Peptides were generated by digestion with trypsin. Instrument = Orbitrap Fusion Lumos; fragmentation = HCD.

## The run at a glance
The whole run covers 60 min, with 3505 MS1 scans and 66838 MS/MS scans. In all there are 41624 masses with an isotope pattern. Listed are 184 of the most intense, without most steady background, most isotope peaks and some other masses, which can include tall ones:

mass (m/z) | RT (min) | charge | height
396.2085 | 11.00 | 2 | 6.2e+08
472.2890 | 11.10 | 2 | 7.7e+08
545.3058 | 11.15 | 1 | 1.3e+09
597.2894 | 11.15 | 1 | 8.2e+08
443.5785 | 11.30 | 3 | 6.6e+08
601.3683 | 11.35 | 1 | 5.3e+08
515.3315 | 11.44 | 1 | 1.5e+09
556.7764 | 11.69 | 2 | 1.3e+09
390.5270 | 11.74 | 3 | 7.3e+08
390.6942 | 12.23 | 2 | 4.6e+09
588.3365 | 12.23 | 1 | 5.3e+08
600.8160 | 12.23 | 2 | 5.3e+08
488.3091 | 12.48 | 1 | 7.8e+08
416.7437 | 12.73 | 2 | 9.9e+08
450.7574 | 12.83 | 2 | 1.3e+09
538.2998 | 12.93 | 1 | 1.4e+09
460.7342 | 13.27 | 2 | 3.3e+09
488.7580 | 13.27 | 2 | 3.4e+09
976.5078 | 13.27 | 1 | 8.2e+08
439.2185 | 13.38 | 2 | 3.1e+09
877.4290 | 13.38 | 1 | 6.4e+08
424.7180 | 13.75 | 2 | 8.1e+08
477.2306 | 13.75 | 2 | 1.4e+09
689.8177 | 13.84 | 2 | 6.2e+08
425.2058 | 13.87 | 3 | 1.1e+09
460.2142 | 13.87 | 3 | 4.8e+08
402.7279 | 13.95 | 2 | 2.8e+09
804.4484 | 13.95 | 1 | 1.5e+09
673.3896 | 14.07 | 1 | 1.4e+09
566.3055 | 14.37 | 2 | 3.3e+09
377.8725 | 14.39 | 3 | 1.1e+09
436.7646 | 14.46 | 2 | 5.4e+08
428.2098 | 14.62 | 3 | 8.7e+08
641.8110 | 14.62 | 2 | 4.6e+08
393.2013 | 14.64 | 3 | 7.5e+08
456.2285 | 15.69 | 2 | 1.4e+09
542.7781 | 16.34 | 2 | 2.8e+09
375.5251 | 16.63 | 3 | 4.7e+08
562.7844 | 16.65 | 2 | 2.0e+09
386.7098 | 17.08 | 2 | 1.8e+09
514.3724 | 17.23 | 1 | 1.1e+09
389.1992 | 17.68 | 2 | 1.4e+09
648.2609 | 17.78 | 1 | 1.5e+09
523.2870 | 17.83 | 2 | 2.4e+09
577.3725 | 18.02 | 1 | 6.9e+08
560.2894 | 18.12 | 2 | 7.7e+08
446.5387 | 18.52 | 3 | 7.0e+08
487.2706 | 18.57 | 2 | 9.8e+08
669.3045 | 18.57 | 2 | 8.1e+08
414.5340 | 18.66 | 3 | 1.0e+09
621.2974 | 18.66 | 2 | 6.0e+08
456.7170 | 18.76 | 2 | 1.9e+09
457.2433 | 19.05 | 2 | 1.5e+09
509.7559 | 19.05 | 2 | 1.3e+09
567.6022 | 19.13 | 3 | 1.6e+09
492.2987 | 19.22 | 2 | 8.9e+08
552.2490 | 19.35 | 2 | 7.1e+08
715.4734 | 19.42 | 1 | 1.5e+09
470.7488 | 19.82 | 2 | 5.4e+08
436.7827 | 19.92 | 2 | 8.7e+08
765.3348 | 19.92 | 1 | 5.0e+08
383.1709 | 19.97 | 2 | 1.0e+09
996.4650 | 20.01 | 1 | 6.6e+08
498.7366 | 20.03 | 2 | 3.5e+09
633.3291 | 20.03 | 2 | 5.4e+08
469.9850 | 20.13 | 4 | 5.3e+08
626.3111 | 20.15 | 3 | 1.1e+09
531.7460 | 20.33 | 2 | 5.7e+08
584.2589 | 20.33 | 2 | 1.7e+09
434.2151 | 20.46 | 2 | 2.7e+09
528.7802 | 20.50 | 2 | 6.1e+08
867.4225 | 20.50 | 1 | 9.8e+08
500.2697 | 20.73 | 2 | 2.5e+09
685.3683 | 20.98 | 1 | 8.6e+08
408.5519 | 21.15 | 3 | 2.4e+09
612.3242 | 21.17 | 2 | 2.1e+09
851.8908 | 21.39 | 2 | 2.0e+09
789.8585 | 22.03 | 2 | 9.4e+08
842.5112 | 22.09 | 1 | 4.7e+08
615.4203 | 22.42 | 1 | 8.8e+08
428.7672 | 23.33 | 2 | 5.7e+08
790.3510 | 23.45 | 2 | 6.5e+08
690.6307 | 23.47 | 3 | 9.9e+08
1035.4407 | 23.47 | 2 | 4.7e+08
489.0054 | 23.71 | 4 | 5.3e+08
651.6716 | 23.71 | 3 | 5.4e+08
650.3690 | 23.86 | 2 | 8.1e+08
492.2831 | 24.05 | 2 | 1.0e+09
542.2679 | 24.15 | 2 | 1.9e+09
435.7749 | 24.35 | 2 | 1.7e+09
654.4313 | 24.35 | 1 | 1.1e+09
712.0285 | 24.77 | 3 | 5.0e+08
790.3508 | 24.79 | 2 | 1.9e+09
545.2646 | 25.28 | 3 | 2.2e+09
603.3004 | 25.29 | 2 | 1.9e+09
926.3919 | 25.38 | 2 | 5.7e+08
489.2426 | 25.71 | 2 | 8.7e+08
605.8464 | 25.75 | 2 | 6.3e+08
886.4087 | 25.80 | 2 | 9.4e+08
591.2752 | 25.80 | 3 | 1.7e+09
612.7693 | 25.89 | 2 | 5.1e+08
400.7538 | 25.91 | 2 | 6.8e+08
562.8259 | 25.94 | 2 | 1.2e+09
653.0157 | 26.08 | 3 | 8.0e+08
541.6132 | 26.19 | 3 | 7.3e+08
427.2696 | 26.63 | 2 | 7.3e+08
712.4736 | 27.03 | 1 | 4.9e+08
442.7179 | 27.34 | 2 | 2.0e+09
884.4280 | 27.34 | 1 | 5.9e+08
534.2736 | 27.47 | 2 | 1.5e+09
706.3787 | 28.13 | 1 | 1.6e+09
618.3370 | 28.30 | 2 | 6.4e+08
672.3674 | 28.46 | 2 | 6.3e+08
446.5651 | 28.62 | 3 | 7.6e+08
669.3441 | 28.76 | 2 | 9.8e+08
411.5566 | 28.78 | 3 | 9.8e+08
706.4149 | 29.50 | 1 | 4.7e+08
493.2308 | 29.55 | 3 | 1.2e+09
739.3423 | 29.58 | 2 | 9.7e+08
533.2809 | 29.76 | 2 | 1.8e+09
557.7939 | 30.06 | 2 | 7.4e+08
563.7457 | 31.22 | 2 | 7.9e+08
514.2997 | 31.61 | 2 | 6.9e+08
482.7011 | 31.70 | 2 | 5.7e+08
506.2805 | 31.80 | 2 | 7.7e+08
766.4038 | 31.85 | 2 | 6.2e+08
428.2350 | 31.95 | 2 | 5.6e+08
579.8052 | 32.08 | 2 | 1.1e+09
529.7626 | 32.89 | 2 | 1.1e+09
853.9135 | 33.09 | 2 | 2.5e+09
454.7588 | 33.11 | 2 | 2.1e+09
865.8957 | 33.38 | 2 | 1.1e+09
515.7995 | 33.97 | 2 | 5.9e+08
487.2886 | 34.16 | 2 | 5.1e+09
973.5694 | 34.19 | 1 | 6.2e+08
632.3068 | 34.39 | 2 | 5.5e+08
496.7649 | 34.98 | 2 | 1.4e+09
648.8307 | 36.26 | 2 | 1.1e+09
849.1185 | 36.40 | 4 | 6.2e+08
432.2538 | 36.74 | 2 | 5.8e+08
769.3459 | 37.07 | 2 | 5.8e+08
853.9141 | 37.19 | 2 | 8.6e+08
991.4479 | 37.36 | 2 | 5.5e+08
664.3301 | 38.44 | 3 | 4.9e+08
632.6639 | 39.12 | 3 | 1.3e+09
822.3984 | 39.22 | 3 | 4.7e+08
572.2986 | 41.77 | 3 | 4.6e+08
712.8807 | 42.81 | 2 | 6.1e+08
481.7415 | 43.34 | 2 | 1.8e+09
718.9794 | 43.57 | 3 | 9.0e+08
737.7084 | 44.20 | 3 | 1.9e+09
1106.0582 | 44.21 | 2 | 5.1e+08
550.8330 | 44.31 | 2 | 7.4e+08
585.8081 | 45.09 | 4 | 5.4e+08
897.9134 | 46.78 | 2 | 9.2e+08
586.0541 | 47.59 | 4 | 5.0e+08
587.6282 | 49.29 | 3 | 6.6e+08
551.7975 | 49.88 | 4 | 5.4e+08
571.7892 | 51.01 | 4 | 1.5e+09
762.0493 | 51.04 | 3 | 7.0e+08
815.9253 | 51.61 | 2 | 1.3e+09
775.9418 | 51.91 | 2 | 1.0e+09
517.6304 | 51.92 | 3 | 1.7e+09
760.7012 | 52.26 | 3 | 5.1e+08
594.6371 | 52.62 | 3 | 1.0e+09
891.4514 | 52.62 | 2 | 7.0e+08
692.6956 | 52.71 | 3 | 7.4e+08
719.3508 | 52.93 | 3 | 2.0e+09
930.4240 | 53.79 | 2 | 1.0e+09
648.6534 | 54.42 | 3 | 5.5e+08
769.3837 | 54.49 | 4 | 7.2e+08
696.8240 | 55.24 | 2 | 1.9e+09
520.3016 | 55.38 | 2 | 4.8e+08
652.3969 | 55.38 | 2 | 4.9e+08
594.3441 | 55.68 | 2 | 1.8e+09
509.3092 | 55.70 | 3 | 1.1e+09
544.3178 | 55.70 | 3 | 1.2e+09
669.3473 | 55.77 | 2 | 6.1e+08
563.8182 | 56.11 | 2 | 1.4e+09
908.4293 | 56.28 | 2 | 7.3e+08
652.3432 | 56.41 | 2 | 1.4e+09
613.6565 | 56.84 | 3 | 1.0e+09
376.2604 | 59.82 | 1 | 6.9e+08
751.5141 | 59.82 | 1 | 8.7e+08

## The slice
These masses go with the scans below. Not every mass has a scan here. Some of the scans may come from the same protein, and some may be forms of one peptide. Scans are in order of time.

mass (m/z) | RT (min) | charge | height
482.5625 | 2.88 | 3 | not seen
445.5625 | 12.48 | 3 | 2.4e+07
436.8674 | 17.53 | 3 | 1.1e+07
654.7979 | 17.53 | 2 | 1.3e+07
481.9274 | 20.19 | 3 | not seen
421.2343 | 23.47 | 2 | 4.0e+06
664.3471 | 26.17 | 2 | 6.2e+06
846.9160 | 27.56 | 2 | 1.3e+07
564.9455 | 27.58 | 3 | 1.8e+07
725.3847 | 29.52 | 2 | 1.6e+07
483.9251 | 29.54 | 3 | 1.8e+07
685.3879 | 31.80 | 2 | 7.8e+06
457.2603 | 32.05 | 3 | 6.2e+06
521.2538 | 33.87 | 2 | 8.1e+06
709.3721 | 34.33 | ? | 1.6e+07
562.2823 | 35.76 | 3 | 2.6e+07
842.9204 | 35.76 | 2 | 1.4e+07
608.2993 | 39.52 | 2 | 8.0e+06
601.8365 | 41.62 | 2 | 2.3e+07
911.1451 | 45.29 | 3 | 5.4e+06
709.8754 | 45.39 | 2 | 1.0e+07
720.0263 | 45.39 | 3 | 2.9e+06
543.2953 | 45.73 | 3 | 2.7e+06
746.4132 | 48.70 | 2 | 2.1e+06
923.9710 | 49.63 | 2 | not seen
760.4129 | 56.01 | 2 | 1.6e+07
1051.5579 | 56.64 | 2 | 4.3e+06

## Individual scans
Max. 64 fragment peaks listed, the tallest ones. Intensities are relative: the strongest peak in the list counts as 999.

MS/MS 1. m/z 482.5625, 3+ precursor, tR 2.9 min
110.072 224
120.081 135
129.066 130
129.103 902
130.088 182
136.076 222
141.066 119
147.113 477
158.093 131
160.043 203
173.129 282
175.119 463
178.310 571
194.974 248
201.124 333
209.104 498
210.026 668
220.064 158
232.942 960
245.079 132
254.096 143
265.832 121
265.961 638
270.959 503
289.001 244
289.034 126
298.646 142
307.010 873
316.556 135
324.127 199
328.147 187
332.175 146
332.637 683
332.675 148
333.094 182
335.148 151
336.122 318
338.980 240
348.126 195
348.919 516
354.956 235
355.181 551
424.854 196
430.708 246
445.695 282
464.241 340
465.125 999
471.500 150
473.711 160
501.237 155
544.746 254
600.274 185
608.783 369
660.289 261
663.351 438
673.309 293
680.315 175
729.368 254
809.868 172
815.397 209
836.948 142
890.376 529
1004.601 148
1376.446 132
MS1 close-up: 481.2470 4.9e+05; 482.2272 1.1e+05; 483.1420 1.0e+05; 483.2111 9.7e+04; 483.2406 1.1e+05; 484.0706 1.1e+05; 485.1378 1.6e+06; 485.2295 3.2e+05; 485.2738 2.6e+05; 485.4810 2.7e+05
Peak labels: y1 at 147.11, y5 at 600.27, y7 at 815.40, y10^2 at 544.75, y12^2 at 608.78, y13^2 at 673.31, b6 at 501.24, y1-18 at 129.10, y1-17 at 130.09, a2 at 201.12, imm(H) at 110.07
Putative peptide: VEGASGESKDSNHK via the M+1 peak
Confidence: strong

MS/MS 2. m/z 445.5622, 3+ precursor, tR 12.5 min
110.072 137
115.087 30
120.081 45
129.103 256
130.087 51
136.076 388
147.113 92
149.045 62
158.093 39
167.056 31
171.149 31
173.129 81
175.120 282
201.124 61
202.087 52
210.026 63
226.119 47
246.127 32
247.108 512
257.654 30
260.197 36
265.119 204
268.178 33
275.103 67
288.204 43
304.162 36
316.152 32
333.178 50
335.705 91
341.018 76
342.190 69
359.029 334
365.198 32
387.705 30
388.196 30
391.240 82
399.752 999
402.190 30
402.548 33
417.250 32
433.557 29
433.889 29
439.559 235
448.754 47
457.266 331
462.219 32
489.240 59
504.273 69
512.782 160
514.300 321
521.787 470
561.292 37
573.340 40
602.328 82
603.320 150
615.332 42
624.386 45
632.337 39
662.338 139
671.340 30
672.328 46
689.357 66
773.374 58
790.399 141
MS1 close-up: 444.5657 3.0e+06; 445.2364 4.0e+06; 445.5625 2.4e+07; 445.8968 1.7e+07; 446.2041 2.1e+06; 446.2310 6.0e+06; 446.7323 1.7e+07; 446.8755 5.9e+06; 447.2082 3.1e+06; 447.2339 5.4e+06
Peak labels: y1 at 175.12, y2 at 304.16, y3 at 417.25, y4 at 514.30, y4^2 at 257.65, y5^2 at 335.71, y6^2 at 399.75, y7^2 at 457.27, y8^2 at 521.79, y9^2 at 603.32, y9^3 at 402.55, y1-17 at 158.09, y6-17^2 at 391.24, y7-17^2 at 448.75, y8-18^2 at 512.78, b2-18 at 275.10, b6-18^2 at 402.19, a2 at 265.12, prec-18^3 at 439.56, imm(Y) at 136.08
Putative peptide: EYEDKRPLER
Confidence: very strong

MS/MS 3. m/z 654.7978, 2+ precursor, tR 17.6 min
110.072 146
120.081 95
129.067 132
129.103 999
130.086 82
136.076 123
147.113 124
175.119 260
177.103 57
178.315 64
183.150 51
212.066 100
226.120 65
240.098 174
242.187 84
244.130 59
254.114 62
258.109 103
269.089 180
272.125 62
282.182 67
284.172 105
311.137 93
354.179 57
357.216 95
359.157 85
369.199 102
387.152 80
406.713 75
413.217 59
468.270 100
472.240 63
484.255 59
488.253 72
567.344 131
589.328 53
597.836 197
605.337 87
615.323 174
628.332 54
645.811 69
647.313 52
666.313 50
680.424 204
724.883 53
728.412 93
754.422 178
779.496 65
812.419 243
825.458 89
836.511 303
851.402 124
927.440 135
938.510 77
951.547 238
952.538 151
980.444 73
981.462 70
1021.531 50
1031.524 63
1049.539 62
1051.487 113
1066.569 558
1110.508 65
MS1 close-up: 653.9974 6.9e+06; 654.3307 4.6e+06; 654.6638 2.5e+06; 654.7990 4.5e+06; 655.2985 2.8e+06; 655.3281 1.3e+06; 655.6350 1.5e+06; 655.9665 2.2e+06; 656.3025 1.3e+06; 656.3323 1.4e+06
Peak labels: y1 at 147.11, y2 at 284.17, y3 at 413.22, y4 at 484.26, y5 at 647.31, y7 at 851.40, y8 at 980.44, y9 at 1051.49, b2 at 258.11, y1-18 at 129.10, y1-17 at 130.09, b2-18 at 240.10, b3-18 at 311.14, imm(H) at 110.07, imm(F) at 120.08, imm(Y) at 136.08
Putative peptide: EQAEGFYAEHK
Confidence: very strong

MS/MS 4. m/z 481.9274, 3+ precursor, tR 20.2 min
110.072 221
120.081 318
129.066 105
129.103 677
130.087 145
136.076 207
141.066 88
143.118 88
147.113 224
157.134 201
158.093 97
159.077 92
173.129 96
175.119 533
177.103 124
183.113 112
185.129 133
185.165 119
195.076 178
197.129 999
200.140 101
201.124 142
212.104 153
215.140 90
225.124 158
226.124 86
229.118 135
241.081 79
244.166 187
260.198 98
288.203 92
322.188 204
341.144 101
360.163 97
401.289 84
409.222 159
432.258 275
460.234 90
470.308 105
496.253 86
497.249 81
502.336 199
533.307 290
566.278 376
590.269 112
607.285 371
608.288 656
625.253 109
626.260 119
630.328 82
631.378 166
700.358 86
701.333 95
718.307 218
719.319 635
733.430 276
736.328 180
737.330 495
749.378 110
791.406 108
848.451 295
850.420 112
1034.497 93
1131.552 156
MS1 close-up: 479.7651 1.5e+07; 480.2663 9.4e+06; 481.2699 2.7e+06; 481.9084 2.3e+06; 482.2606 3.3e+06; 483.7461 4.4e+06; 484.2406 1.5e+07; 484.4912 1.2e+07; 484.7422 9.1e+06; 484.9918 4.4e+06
Peak labels: y1 at 175.12, y2 at 288.20, y3 at 401.29, y4 at 502.34, y5 at 631.38, y6 at 791.41, y9 at 1034.50, y10 at 1131.55, y10^2 at 566.28, y11^2 at 630.33, b2 at 185.13, y1-17 at 158.09, b4-17^2 at 197.13, a2 at 157.13, internal PGAD at 341.14
Putative peptide: IAKPGADC[+57.0215]ETLIR
Confidence: very strong

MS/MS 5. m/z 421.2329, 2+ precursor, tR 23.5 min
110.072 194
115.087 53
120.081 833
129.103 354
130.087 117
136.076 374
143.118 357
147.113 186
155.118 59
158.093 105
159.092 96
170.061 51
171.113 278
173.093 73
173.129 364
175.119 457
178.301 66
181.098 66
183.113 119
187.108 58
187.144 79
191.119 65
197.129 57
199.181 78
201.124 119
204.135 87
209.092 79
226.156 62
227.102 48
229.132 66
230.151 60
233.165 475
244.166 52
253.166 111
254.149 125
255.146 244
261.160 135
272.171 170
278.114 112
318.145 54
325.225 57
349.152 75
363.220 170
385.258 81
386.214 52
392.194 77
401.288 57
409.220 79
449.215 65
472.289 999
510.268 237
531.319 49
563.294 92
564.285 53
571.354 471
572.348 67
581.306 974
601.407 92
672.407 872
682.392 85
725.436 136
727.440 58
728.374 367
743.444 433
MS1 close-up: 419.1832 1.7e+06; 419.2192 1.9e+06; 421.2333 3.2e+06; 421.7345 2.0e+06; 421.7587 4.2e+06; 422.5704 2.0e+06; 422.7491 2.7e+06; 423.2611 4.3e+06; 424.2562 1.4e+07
Peak labels: y1 at 175.12, y3 at 409.22, y4 at 510.27, y5 at 581.31, y6 at 728.37, b2 at 261.16, y1-17 at 158.09, y2-17 at 229.13, y3-17 at 392.19, y5-18 at 563.29, y5-17 at 564.29, a2 at 233.17, imm(F) at 120.08, imm(Y) at 136.08
Putative peptide: LFATYAR
Confidence: very strong

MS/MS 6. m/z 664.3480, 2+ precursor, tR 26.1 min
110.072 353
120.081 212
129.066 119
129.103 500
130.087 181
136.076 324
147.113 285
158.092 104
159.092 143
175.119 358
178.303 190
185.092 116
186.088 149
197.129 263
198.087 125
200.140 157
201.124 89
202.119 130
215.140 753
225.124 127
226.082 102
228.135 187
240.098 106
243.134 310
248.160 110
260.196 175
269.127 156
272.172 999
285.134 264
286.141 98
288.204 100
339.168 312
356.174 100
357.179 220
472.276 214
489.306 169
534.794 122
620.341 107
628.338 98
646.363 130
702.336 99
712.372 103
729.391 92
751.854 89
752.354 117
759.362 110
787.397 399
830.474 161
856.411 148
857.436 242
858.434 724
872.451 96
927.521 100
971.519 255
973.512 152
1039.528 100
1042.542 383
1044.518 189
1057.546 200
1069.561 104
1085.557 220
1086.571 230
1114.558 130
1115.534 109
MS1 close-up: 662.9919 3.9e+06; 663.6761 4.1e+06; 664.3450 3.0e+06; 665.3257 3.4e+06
Peak labels: y1 at 175.12, y5 at 628.34, y6 at 729.39, y7 at 858.43, y8 at 971.52, y9 at 1042.54, b2 at 285.13, b3 at 356.17, y1-17 at 158.09, y6-17 at 712.37, internal LEN-18 at 339.17, internal LEN at 357.18, imm(H) at 110.07, imm(F) at 120.08
Putative peptide: FHALETPLENR via the M+1 peak
Confidence: very strong

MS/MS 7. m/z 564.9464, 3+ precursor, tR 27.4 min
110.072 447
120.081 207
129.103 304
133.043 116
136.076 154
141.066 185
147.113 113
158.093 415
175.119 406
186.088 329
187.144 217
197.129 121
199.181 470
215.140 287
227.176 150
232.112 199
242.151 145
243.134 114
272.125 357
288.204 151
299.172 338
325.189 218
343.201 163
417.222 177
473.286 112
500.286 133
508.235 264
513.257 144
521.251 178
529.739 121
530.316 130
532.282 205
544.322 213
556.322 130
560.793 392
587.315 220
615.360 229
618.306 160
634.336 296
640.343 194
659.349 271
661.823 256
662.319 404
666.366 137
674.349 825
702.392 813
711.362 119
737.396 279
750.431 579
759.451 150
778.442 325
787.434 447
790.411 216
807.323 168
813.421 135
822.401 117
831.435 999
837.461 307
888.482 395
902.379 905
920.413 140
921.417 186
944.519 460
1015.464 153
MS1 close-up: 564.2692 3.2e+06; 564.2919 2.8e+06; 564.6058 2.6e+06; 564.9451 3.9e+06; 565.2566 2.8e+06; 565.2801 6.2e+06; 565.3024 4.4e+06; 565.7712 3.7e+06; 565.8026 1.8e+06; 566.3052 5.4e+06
Peak labels: y1 at 175.12, y2 at 288.20, y6 at 750.43, y7 at 837.46, y9^2 at 532.28, y10^2 at 560.79, y11^2 at 618.31, y12^2 at 661.82, y13^2 at 711.36, b3 at 272.13, y1-17 at 158.09, imm(H) at 110.07
Putative peptide: GDVVSDGPESPHDILR
Confidence: very strong
Apparently also in the isolation window: GALTLSSPEVR, 2+, precursor 565.32. Ions: b3 at 242.15, b4 at 343.20, y4 at 500.29, y5 at 587.32, y6 at 674.35, y7 at 787.43, y8 at 888.48

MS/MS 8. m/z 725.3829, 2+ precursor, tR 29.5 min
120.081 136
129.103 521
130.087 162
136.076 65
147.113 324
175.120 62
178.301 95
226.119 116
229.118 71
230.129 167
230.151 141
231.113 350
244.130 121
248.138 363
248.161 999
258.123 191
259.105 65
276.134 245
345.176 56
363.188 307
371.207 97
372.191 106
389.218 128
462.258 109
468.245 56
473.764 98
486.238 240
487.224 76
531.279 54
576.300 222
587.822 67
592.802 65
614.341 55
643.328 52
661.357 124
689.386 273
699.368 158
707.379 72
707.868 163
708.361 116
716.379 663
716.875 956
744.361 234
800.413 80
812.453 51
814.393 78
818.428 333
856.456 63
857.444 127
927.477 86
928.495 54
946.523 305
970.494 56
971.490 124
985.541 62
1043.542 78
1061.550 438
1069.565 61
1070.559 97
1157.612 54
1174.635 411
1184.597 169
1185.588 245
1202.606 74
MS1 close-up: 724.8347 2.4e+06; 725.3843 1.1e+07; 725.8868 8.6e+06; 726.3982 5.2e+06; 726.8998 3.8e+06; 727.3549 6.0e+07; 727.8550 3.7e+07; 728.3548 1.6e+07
Peak labels: none made
Putative peptide: no confident match

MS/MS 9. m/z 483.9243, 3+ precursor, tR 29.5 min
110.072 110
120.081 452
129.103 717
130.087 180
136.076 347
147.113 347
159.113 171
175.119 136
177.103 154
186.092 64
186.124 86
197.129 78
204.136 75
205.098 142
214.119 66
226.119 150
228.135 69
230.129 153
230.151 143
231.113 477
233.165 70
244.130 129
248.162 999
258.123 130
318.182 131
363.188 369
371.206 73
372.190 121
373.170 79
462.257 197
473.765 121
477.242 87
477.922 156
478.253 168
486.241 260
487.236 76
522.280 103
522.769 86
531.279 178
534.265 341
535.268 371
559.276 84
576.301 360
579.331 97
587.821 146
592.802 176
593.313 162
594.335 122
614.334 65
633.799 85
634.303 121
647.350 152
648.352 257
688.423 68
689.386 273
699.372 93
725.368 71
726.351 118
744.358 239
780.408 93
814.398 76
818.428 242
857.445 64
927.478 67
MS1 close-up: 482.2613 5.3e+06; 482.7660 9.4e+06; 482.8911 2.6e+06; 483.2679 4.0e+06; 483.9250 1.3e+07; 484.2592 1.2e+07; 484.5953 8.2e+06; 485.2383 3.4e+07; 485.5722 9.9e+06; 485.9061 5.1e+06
Peak labels: none made
Putative peptide: unidentified

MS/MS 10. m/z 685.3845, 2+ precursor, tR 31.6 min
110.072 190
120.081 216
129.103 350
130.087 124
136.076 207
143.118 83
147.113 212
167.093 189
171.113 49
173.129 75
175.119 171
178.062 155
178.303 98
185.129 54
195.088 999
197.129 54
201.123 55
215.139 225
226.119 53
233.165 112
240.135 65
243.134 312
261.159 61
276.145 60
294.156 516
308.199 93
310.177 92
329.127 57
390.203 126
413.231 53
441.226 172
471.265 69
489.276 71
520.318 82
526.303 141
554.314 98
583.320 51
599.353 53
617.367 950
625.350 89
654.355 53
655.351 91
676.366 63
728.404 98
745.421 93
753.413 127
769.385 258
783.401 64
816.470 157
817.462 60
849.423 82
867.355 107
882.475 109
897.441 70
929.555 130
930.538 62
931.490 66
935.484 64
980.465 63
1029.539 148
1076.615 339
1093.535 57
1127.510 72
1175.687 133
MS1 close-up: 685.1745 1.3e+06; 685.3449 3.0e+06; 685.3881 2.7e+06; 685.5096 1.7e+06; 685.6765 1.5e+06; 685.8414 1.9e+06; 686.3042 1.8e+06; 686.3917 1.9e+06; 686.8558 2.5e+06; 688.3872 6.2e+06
Peak labels: y1 at 147.11, y2 at 310.18, y4 at 520.32, y5 at 617.37, y6 at 745.42, y7 at 816.47, y8 at 929.56, y9 at 1076.62, y10 at 1175.69, b2 at 195.09, b3 at 294.16, b4 at 441.23, b5 at 554.31, b6 at 625.35, b7 at 753.41, y1-18 at 129.10, y1-17 at 130.09, y6-17 at 728.40, b3-18 at 276.15, a2 at 167.09, a4 at 413.23, internal IA at 185.13, internal QP at 226.12, internal FI-28 at 233.17, internal FI at 261.16, internal PPL at 308.20, internal PPLY at 471.27, imm(H) at 110.07, imm(F) at 120.08, imm(Y) at 136.08
Putative peptide: GHVFIAQPPLYK
Confidence: very strong

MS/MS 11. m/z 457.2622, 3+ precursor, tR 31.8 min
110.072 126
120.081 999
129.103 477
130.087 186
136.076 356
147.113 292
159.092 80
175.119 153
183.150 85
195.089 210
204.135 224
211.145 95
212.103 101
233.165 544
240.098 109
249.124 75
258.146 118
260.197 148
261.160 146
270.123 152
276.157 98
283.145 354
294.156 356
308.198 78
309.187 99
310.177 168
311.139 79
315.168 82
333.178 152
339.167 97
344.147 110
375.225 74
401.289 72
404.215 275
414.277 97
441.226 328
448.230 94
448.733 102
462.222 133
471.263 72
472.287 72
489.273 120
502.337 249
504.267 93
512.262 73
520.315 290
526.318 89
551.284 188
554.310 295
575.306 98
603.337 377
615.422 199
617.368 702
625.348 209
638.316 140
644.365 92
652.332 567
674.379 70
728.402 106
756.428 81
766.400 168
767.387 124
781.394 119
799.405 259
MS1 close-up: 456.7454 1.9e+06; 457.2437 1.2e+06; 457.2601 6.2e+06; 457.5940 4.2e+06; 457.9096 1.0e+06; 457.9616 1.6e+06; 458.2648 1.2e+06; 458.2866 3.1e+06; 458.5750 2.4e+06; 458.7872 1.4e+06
The same neutral mass as scan 10, at another charge and at about the same time. Shared peaks include scan 10's b3, b4, b5, b6, y1, y2, y4 and y5.
Peak labels: y1 at 147.11, y2 at 310.18, y4 at 520.32, y5 at 617.37, y5^2 at 309.19, b2 at 195.09, b3 at 294.16, b4 at 441.23, b5 at 554.31, b6 at 625.35, y1-18 at 129.10, y1-17 at 130.09, y6-17 at 728.40, a5 at 526.32, internal PL-28 at 183.15, internal PL at 211.15, internal FI-28 at 233.17, internal FI at 261.16, internal PPL at 308.20, internal PPLY at 471.26, imm(H) at 110.07, imm(F) at 120.08, imm(Y) at 136.08
Putative peptide: GHVFIAQPPLYK
Confidence: very strong

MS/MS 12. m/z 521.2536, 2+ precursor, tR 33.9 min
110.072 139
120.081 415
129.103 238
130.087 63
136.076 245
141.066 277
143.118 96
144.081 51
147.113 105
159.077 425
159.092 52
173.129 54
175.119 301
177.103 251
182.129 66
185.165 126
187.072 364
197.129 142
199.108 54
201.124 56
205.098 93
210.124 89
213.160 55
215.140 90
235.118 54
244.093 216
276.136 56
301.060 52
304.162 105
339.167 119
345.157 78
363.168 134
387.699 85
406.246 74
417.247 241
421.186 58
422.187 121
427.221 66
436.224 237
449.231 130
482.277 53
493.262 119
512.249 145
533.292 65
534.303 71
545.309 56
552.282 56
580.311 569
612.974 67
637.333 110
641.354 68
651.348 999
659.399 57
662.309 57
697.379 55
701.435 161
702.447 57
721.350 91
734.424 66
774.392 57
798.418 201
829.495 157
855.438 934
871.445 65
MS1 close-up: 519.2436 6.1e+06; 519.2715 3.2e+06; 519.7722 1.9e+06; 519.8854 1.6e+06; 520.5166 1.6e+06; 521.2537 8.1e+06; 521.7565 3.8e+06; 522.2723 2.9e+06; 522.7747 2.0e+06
Peak labels: y1 at 175.12, y2 at 304.16, y3 at 417.25, y4 at 580.31, y5 at 651.35, y6 at 798.42, y7 at 855.44, b2 at 187.07, b3 at 244.09, a2 at 159.08, prec-18^2 at 512.25, internal GF-28 at 177.10, internal GF at 205.10, internal GFA at 276.14, imm(F) at 120.08, imm(Y) at 136.08
Putative peptide: GEGFAYLER
Confidence: very strong

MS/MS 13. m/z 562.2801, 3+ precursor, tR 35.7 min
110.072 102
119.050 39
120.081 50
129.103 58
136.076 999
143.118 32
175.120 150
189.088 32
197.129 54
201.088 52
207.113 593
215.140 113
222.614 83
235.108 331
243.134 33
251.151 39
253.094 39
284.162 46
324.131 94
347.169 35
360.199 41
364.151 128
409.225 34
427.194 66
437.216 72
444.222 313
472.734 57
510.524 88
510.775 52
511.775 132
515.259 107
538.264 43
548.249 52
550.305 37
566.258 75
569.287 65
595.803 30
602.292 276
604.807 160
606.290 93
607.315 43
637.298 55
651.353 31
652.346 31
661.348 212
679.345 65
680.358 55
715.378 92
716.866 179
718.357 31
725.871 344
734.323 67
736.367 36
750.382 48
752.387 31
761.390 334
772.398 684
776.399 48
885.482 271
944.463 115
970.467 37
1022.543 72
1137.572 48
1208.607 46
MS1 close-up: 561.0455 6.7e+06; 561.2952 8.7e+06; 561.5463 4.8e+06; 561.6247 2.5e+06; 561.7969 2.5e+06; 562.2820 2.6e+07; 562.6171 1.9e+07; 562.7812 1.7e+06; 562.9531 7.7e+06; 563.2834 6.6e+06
Peak labels: none made
Putative peptide: none found

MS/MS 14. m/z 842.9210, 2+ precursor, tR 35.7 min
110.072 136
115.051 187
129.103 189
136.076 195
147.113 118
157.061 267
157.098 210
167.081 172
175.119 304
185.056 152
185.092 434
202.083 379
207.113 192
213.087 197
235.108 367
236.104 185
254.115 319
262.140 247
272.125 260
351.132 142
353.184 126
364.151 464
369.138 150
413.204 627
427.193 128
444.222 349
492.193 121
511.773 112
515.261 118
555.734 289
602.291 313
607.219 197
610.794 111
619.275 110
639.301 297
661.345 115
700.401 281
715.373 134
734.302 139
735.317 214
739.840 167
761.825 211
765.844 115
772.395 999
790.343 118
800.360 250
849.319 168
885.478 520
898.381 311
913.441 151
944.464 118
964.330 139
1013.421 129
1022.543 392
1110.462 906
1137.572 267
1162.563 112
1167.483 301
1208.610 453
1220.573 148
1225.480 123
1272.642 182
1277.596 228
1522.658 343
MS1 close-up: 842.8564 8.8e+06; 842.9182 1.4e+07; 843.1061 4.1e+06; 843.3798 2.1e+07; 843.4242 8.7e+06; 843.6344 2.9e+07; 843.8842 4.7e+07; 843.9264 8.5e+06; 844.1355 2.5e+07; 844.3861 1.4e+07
Peak labels: y1 at 175.12, y4 at 444.22, y5 at 515.26, y6 at 602.29, y7 at 715.37, y8 at 772.40, y9 at 885.48, y10 at 1022.54, y10^2 at 511.77, y11 at 1137.57, y12 at 1208.61, y13^2 at 661.35, b3 at 364.15, b7 at 800.36, b8 at 913.44, y4-17 at 427.19, imm(H) at 110.07, imm(Y) at 136.08
Putative peptide: YGE[+14.0157]IADHLGLSAPGDR
Confidence: weak

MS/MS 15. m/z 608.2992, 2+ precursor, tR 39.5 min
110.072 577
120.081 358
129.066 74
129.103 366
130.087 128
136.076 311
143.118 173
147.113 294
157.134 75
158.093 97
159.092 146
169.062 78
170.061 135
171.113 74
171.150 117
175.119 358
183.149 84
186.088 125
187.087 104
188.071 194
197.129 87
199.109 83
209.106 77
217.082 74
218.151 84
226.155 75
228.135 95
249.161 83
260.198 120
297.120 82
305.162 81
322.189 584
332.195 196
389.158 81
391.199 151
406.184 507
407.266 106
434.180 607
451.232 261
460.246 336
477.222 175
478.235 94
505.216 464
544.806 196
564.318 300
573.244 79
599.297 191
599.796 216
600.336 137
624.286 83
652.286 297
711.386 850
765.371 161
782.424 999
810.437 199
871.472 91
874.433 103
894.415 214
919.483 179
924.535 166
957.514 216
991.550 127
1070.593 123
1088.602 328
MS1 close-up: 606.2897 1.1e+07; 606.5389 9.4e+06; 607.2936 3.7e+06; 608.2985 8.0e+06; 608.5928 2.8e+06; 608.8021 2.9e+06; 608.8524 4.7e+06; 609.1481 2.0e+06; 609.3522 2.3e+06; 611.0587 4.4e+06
Peak labels: y1 at 175.12, y2 at 322.19, y3 at 451.23, y4 at 564.32, y5 at 711.39, y6 at 782.42, y7 at 919.48, y7^2 at 460.25, b2 at 169.06, b3 at 297.12, b4 at 434.18, b5 at 505.22, b6 at 652.29, b7 at 765.37, b8 at 894.42, y1-17 at 158.09, y2-17 at 305.16, a4 at 406.18, a5 at 477.22, prec-18^2 at 599.30, internal GQ at 186.09, internal HA at 209.11, imm(H) at 110.07, imm(F) at 120.08, prec-18^2 isotope at 599.80
Putative peptide: [-17.0265]-QGQHAFIEFR
Confidence: very strong
Apparently also in the isolation window: KPEQIVDFLK, 2+, precursor 608.85. Ions: y1 at 147.11, b2 at 226.16, y2 at 260.20, y3 at 407.27, b7 at 810.44, b8 at 957.51, y8 at 991.55, b9 at 1070.59, y9 at 1088.60

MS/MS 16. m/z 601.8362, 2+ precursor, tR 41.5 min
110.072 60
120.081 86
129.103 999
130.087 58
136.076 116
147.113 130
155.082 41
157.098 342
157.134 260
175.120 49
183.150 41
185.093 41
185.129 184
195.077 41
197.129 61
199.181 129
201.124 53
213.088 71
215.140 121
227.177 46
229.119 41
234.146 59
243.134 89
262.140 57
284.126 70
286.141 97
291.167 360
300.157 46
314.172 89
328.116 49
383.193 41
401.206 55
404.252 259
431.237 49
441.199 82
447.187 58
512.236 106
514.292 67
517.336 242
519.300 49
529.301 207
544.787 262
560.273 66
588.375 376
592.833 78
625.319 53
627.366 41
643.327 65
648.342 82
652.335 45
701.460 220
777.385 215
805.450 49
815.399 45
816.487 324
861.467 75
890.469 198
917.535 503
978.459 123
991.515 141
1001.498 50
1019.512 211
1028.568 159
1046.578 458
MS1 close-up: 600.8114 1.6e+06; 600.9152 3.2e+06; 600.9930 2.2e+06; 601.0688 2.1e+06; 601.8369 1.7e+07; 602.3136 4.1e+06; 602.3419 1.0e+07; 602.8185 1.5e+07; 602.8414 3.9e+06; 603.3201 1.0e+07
Peak labels: y1 at 147.11, y2 at 234.15, y3 at 291.17, y4 at 404.25, y5 at 517.34, y6 at 588.38, y7 at 701.46, y8 at 816.49, y9 at 917.54, y10 at 1046.58, b2 at 157.10, b3 at 286.14, y1-17 at 130.09, y10-18 at 1028.57, a2 at 129.10, prec-18^2 at 592.83, internal LA-28 at 157.13, internal LA at 185.13, internal LI-28 at 199.18, internal VE-28 at 201.12, internal LI at 227.18, internal VE at 229.12, internal DLA at 300.16, internal TDLA at 401.21
Putative peptide: GVETDLALIGSK
Confidence: very strong

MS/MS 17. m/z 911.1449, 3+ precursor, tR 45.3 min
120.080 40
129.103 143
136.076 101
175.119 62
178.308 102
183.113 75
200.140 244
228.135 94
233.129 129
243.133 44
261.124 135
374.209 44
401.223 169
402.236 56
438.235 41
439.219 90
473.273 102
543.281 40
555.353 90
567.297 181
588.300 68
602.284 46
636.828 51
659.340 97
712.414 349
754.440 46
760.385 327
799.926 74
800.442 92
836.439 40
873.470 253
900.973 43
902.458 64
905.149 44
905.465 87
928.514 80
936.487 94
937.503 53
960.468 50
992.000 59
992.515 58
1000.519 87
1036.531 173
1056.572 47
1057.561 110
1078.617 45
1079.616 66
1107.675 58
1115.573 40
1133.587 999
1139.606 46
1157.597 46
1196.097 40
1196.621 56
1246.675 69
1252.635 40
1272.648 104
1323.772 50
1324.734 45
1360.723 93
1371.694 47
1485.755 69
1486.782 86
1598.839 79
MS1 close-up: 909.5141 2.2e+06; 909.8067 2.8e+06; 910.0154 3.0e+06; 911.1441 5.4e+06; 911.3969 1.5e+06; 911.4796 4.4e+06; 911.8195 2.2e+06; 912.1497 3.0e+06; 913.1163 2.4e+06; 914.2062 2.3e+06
Peak labels: none made
Putative peptide: no confident match

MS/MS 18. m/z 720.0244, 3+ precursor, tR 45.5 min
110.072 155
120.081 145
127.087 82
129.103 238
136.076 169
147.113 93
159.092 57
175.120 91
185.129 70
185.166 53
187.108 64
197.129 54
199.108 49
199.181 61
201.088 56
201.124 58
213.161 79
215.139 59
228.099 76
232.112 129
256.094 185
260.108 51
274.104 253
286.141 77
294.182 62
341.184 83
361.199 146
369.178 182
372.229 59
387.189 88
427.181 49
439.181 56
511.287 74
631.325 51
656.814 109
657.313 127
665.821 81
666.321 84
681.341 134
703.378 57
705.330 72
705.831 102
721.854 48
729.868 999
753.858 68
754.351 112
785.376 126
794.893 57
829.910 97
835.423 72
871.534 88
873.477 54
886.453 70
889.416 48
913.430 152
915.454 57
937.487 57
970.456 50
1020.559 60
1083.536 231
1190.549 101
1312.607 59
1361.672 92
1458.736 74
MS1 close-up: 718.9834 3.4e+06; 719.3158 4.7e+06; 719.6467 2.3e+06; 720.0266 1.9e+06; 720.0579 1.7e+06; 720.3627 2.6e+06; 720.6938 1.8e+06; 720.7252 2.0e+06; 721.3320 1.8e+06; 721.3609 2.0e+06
Peak labels: y1 at 147.11, y7 at 873.48, y8 at 1020.56, y11 at 1361.67, y11^2 at 681.34, y12 at 1458.74, y12^2 at 729.87, y14^2 at 829.91, y15^2 at 886.45, b3 at 274.10, b4 at 387.19, y1-18 at 129.10, y13-18^2 at 785.38, b3-18 at 256.09, b4-18 at 369.18, internal PPED at 439.18, imm(F) at 120.08
Putative peptide: DGTLIAEPPEDFQVDRLDK
Confidence: strong

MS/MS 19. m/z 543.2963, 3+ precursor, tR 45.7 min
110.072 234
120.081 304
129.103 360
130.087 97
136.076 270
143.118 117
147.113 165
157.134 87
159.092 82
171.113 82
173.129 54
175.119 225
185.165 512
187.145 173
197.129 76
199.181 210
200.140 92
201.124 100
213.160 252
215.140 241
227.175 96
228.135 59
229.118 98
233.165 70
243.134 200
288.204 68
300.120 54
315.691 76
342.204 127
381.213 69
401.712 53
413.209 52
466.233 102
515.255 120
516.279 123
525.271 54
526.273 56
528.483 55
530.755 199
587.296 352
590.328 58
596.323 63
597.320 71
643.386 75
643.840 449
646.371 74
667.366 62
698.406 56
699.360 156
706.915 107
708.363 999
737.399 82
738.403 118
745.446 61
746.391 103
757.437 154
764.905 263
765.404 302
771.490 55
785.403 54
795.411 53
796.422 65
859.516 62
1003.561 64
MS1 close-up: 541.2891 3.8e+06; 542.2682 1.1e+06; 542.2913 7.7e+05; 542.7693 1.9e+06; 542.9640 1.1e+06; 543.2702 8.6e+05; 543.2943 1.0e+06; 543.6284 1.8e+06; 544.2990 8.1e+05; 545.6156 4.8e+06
Peak labels: y1 at 175.12, y5^2 at 315.69, y7^2 at 401.71, y8^2 at 466.23, y9^2 at 530.76, y10^2 at 587.30, y11^2 at 643.84, y12^2 at 708.36, y13^2 at 764.91, b2 at 213.16, b3 at 342.20, y12-18^2 at 699.36, a2 at 185.17, internal LL-28 at 199.18, internal LE-28 at 215.14, internal LL at 227.18, internal LE at 243.13, y13^2 isotope at 765.40
Putative peptide: VLELLEQ[+0.9840]GDALRDR
Confidence: very strong

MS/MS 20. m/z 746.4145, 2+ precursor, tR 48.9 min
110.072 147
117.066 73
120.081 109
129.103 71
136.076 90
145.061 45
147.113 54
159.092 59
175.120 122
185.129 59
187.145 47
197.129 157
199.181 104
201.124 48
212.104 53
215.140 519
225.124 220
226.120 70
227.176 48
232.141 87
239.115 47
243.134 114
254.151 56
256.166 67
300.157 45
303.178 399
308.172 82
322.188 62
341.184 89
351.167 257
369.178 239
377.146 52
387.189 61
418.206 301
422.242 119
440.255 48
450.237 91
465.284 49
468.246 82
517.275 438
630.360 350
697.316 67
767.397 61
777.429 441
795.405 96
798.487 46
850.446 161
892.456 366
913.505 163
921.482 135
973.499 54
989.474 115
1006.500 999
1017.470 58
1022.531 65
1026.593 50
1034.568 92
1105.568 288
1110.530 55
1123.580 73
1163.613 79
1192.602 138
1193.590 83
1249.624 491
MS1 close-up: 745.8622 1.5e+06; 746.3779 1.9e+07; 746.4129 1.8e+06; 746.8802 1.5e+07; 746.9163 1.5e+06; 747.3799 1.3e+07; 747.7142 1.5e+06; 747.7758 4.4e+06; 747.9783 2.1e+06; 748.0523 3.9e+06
Peak labels: y1 at 175.12, y2 at 322.19, y7 at 795.41, y9 at 1022.53, y10 at 1123.58, b2 at 185.13, b3 at 256.17, y10-18 at 1105.57, imm(F) at 120.08
Putative peptide: IAALTNITTVGDFR
Confidence: strong

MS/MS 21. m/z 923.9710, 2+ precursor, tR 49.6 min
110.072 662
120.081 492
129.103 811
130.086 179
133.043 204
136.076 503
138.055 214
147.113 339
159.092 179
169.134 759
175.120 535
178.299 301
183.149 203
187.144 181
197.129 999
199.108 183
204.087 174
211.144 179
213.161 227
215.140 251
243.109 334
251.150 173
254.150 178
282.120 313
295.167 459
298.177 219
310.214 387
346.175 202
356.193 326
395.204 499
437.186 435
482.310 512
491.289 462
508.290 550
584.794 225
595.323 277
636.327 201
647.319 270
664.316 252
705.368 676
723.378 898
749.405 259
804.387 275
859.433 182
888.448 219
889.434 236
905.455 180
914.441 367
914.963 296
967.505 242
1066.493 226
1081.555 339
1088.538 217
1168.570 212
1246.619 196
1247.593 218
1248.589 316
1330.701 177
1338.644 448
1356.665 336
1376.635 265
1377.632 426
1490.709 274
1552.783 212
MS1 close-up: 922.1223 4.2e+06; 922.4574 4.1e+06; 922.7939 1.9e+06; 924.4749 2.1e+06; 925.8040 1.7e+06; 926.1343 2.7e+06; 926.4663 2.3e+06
Peak labels: y2 at 295.17, y4 at 491.29, b3 at 282.12, b4 at 395.20, b5 at 508.29, b6 at 595.32, b7 at 723.38, b9 at 967.51, b10 at 1081.56, b11 at 1168.57, b11^2 at 584.79, b13 at 1356.67, b15 at 1552.78, b7-18 at 705.37, b13-18 at 1338.64, prec-18^2 at 914.96, internal TPV at 298.18, internal PVL at 310.21, imm(H) at 110.07, imm(F) at 120.08, imm(Y) at 136.08
Putative peptide: SGHLLSQPFNSSTPVLY
Confidence: very strong

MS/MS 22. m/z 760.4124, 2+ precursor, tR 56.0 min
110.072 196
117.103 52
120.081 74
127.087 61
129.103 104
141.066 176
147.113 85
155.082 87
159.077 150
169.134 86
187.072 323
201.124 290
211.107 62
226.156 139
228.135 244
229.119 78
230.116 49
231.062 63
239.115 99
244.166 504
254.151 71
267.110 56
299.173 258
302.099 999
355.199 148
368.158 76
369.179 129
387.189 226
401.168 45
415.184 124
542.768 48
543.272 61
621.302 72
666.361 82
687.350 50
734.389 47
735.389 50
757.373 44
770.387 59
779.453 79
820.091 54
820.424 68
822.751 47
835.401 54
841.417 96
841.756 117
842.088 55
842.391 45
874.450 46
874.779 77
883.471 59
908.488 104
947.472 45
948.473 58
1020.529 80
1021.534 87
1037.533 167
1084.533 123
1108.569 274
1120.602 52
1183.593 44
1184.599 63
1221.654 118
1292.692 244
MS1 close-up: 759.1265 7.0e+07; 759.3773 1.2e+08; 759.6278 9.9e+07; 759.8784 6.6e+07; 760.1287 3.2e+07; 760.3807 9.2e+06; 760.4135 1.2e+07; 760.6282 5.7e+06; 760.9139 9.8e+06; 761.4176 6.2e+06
Peak labels: y5 at 666.36, y6 at 779.45, y7 at 908.49, y8 at 1037.53, y9 at 1108.57, y10 at 1221.65, y11 at 1292.69, b2 at 228.14, b3 at 299.17, b2-17 at 211.11
Putative peptide: VQALAEELYNTLR
Confidence: very strong
Apparently also in the isolation window: ADDIVGPVTHEIFENNVVHLM[+15.9949]WQEPK, 4+, precursor 759.13. Ions: y1 at 147.11, b2 at 187.07, y2 at 244.17, b3 at 302.10, b4 at 415.18, y5 at 687.35, y7 at 947.47, y8 at 1084.53, y9 at 1183.59

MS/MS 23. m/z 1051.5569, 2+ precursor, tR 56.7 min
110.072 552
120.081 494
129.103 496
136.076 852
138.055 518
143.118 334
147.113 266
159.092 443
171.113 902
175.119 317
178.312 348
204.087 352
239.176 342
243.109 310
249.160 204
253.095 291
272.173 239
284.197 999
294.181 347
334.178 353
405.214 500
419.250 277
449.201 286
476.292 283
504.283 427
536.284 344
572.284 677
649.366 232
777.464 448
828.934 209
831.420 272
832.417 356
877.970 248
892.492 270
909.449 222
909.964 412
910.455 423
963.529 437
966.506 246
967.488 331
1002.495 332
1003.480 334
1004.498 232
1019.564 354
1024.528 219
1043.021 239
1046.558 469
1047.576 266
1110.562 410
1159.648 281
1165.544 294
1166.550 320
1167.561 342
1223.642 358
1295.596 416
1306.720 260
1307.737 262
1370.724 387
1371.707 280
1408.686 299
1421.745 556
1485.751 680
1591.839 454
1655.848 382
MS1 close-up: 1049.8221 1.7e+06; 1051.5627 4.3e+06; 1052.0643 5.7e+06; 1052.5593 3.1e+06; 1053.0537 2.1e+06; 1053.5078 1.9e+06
Peak labels: y1 at 147.11, y2 at 294.18, y4 at 536.28, y5 at 649.37, y6 at 777.46, y7 at 892.49, y8 at 963.53, y9 at 1110.56, y10 at 1223.64, y11 at 1370.72, y12 at 1485.75, y14 at 1655.85, y15^2 at 909.96, y16^2 at 966.51, b2 at 171.11, b3 at 284.20, b5 at 504.28, y1-18 at 129.10, y3-17 at 405.21, y10-64 at 1159.65, y11-64 at 1306.72, y12-64 at 1421.75, b15-17^2 at 832.42, a2 at 143.12, a5 at 476.29, prec-64^2 at 1019.56, internal NQ at 243.11, internal LYG at 334.18, internal YGID at 449.20, imm(F) at 120.08, imm(Y) at 136.08
Putative peptide: VALYGIDFLM[+15.9949]ADKLNQFK
Confidence: very strong

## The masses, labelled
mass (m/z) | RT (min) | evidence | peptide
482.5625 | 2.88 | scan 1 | VEGASGESKDSNHK via the M+1 peak
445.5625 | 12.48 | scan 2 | EYEDKRPLER
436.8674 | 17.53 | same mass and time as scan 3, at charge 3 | EQAEGFYAEHK
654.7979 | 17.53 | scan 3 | EQAEGFYAEHK
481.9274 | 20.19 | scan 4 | IAKPGADC[+57.0215]ETLIR
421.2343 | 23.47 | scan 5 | LFATYAR
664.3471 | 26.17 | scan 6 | FHALETPLENR via the M+1 peak
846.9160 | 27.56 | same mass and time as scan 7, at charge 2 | GDVVSDGPESPHDILR
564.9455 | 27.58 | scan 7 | GDVVSDGPESPHDILR
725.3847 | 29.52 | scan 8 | unlabelled
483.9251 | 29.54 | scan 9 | unlabelled
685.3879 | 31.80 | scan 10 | GHVFIAQPPLYK
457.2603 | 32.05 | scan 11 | GHVFIAQPPLYK
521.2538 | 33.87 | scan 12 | GEGFAYLER
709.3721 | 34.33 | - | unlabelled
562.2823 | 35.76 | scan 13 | unlabelled
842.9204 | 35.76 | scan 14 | YGE[+14.0157]IADHLGLSAPGDR (only a guess)
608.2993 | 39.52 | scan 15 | [-17.0265]-QGQHAFIEFR
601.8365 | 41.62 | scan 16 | GVETDLALIGSK
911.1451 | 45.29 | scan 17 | unlabelled
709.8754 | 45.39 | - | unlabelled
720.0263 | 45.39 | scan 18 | DGTLIAEPPEDFQVDRLDK
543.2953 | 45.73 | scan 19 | VLELLEQ[+0.9840]GDALRDR
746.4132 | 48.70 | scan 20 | IAALTNITTVGDFR
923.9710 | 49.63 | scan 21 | SGHLLSQPFNSSTPVLY
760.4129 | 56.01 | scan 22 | VQALAEELYNTLR
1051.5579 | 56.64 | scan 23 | VALYGIDFLM[+15.9949]ADKLNQFK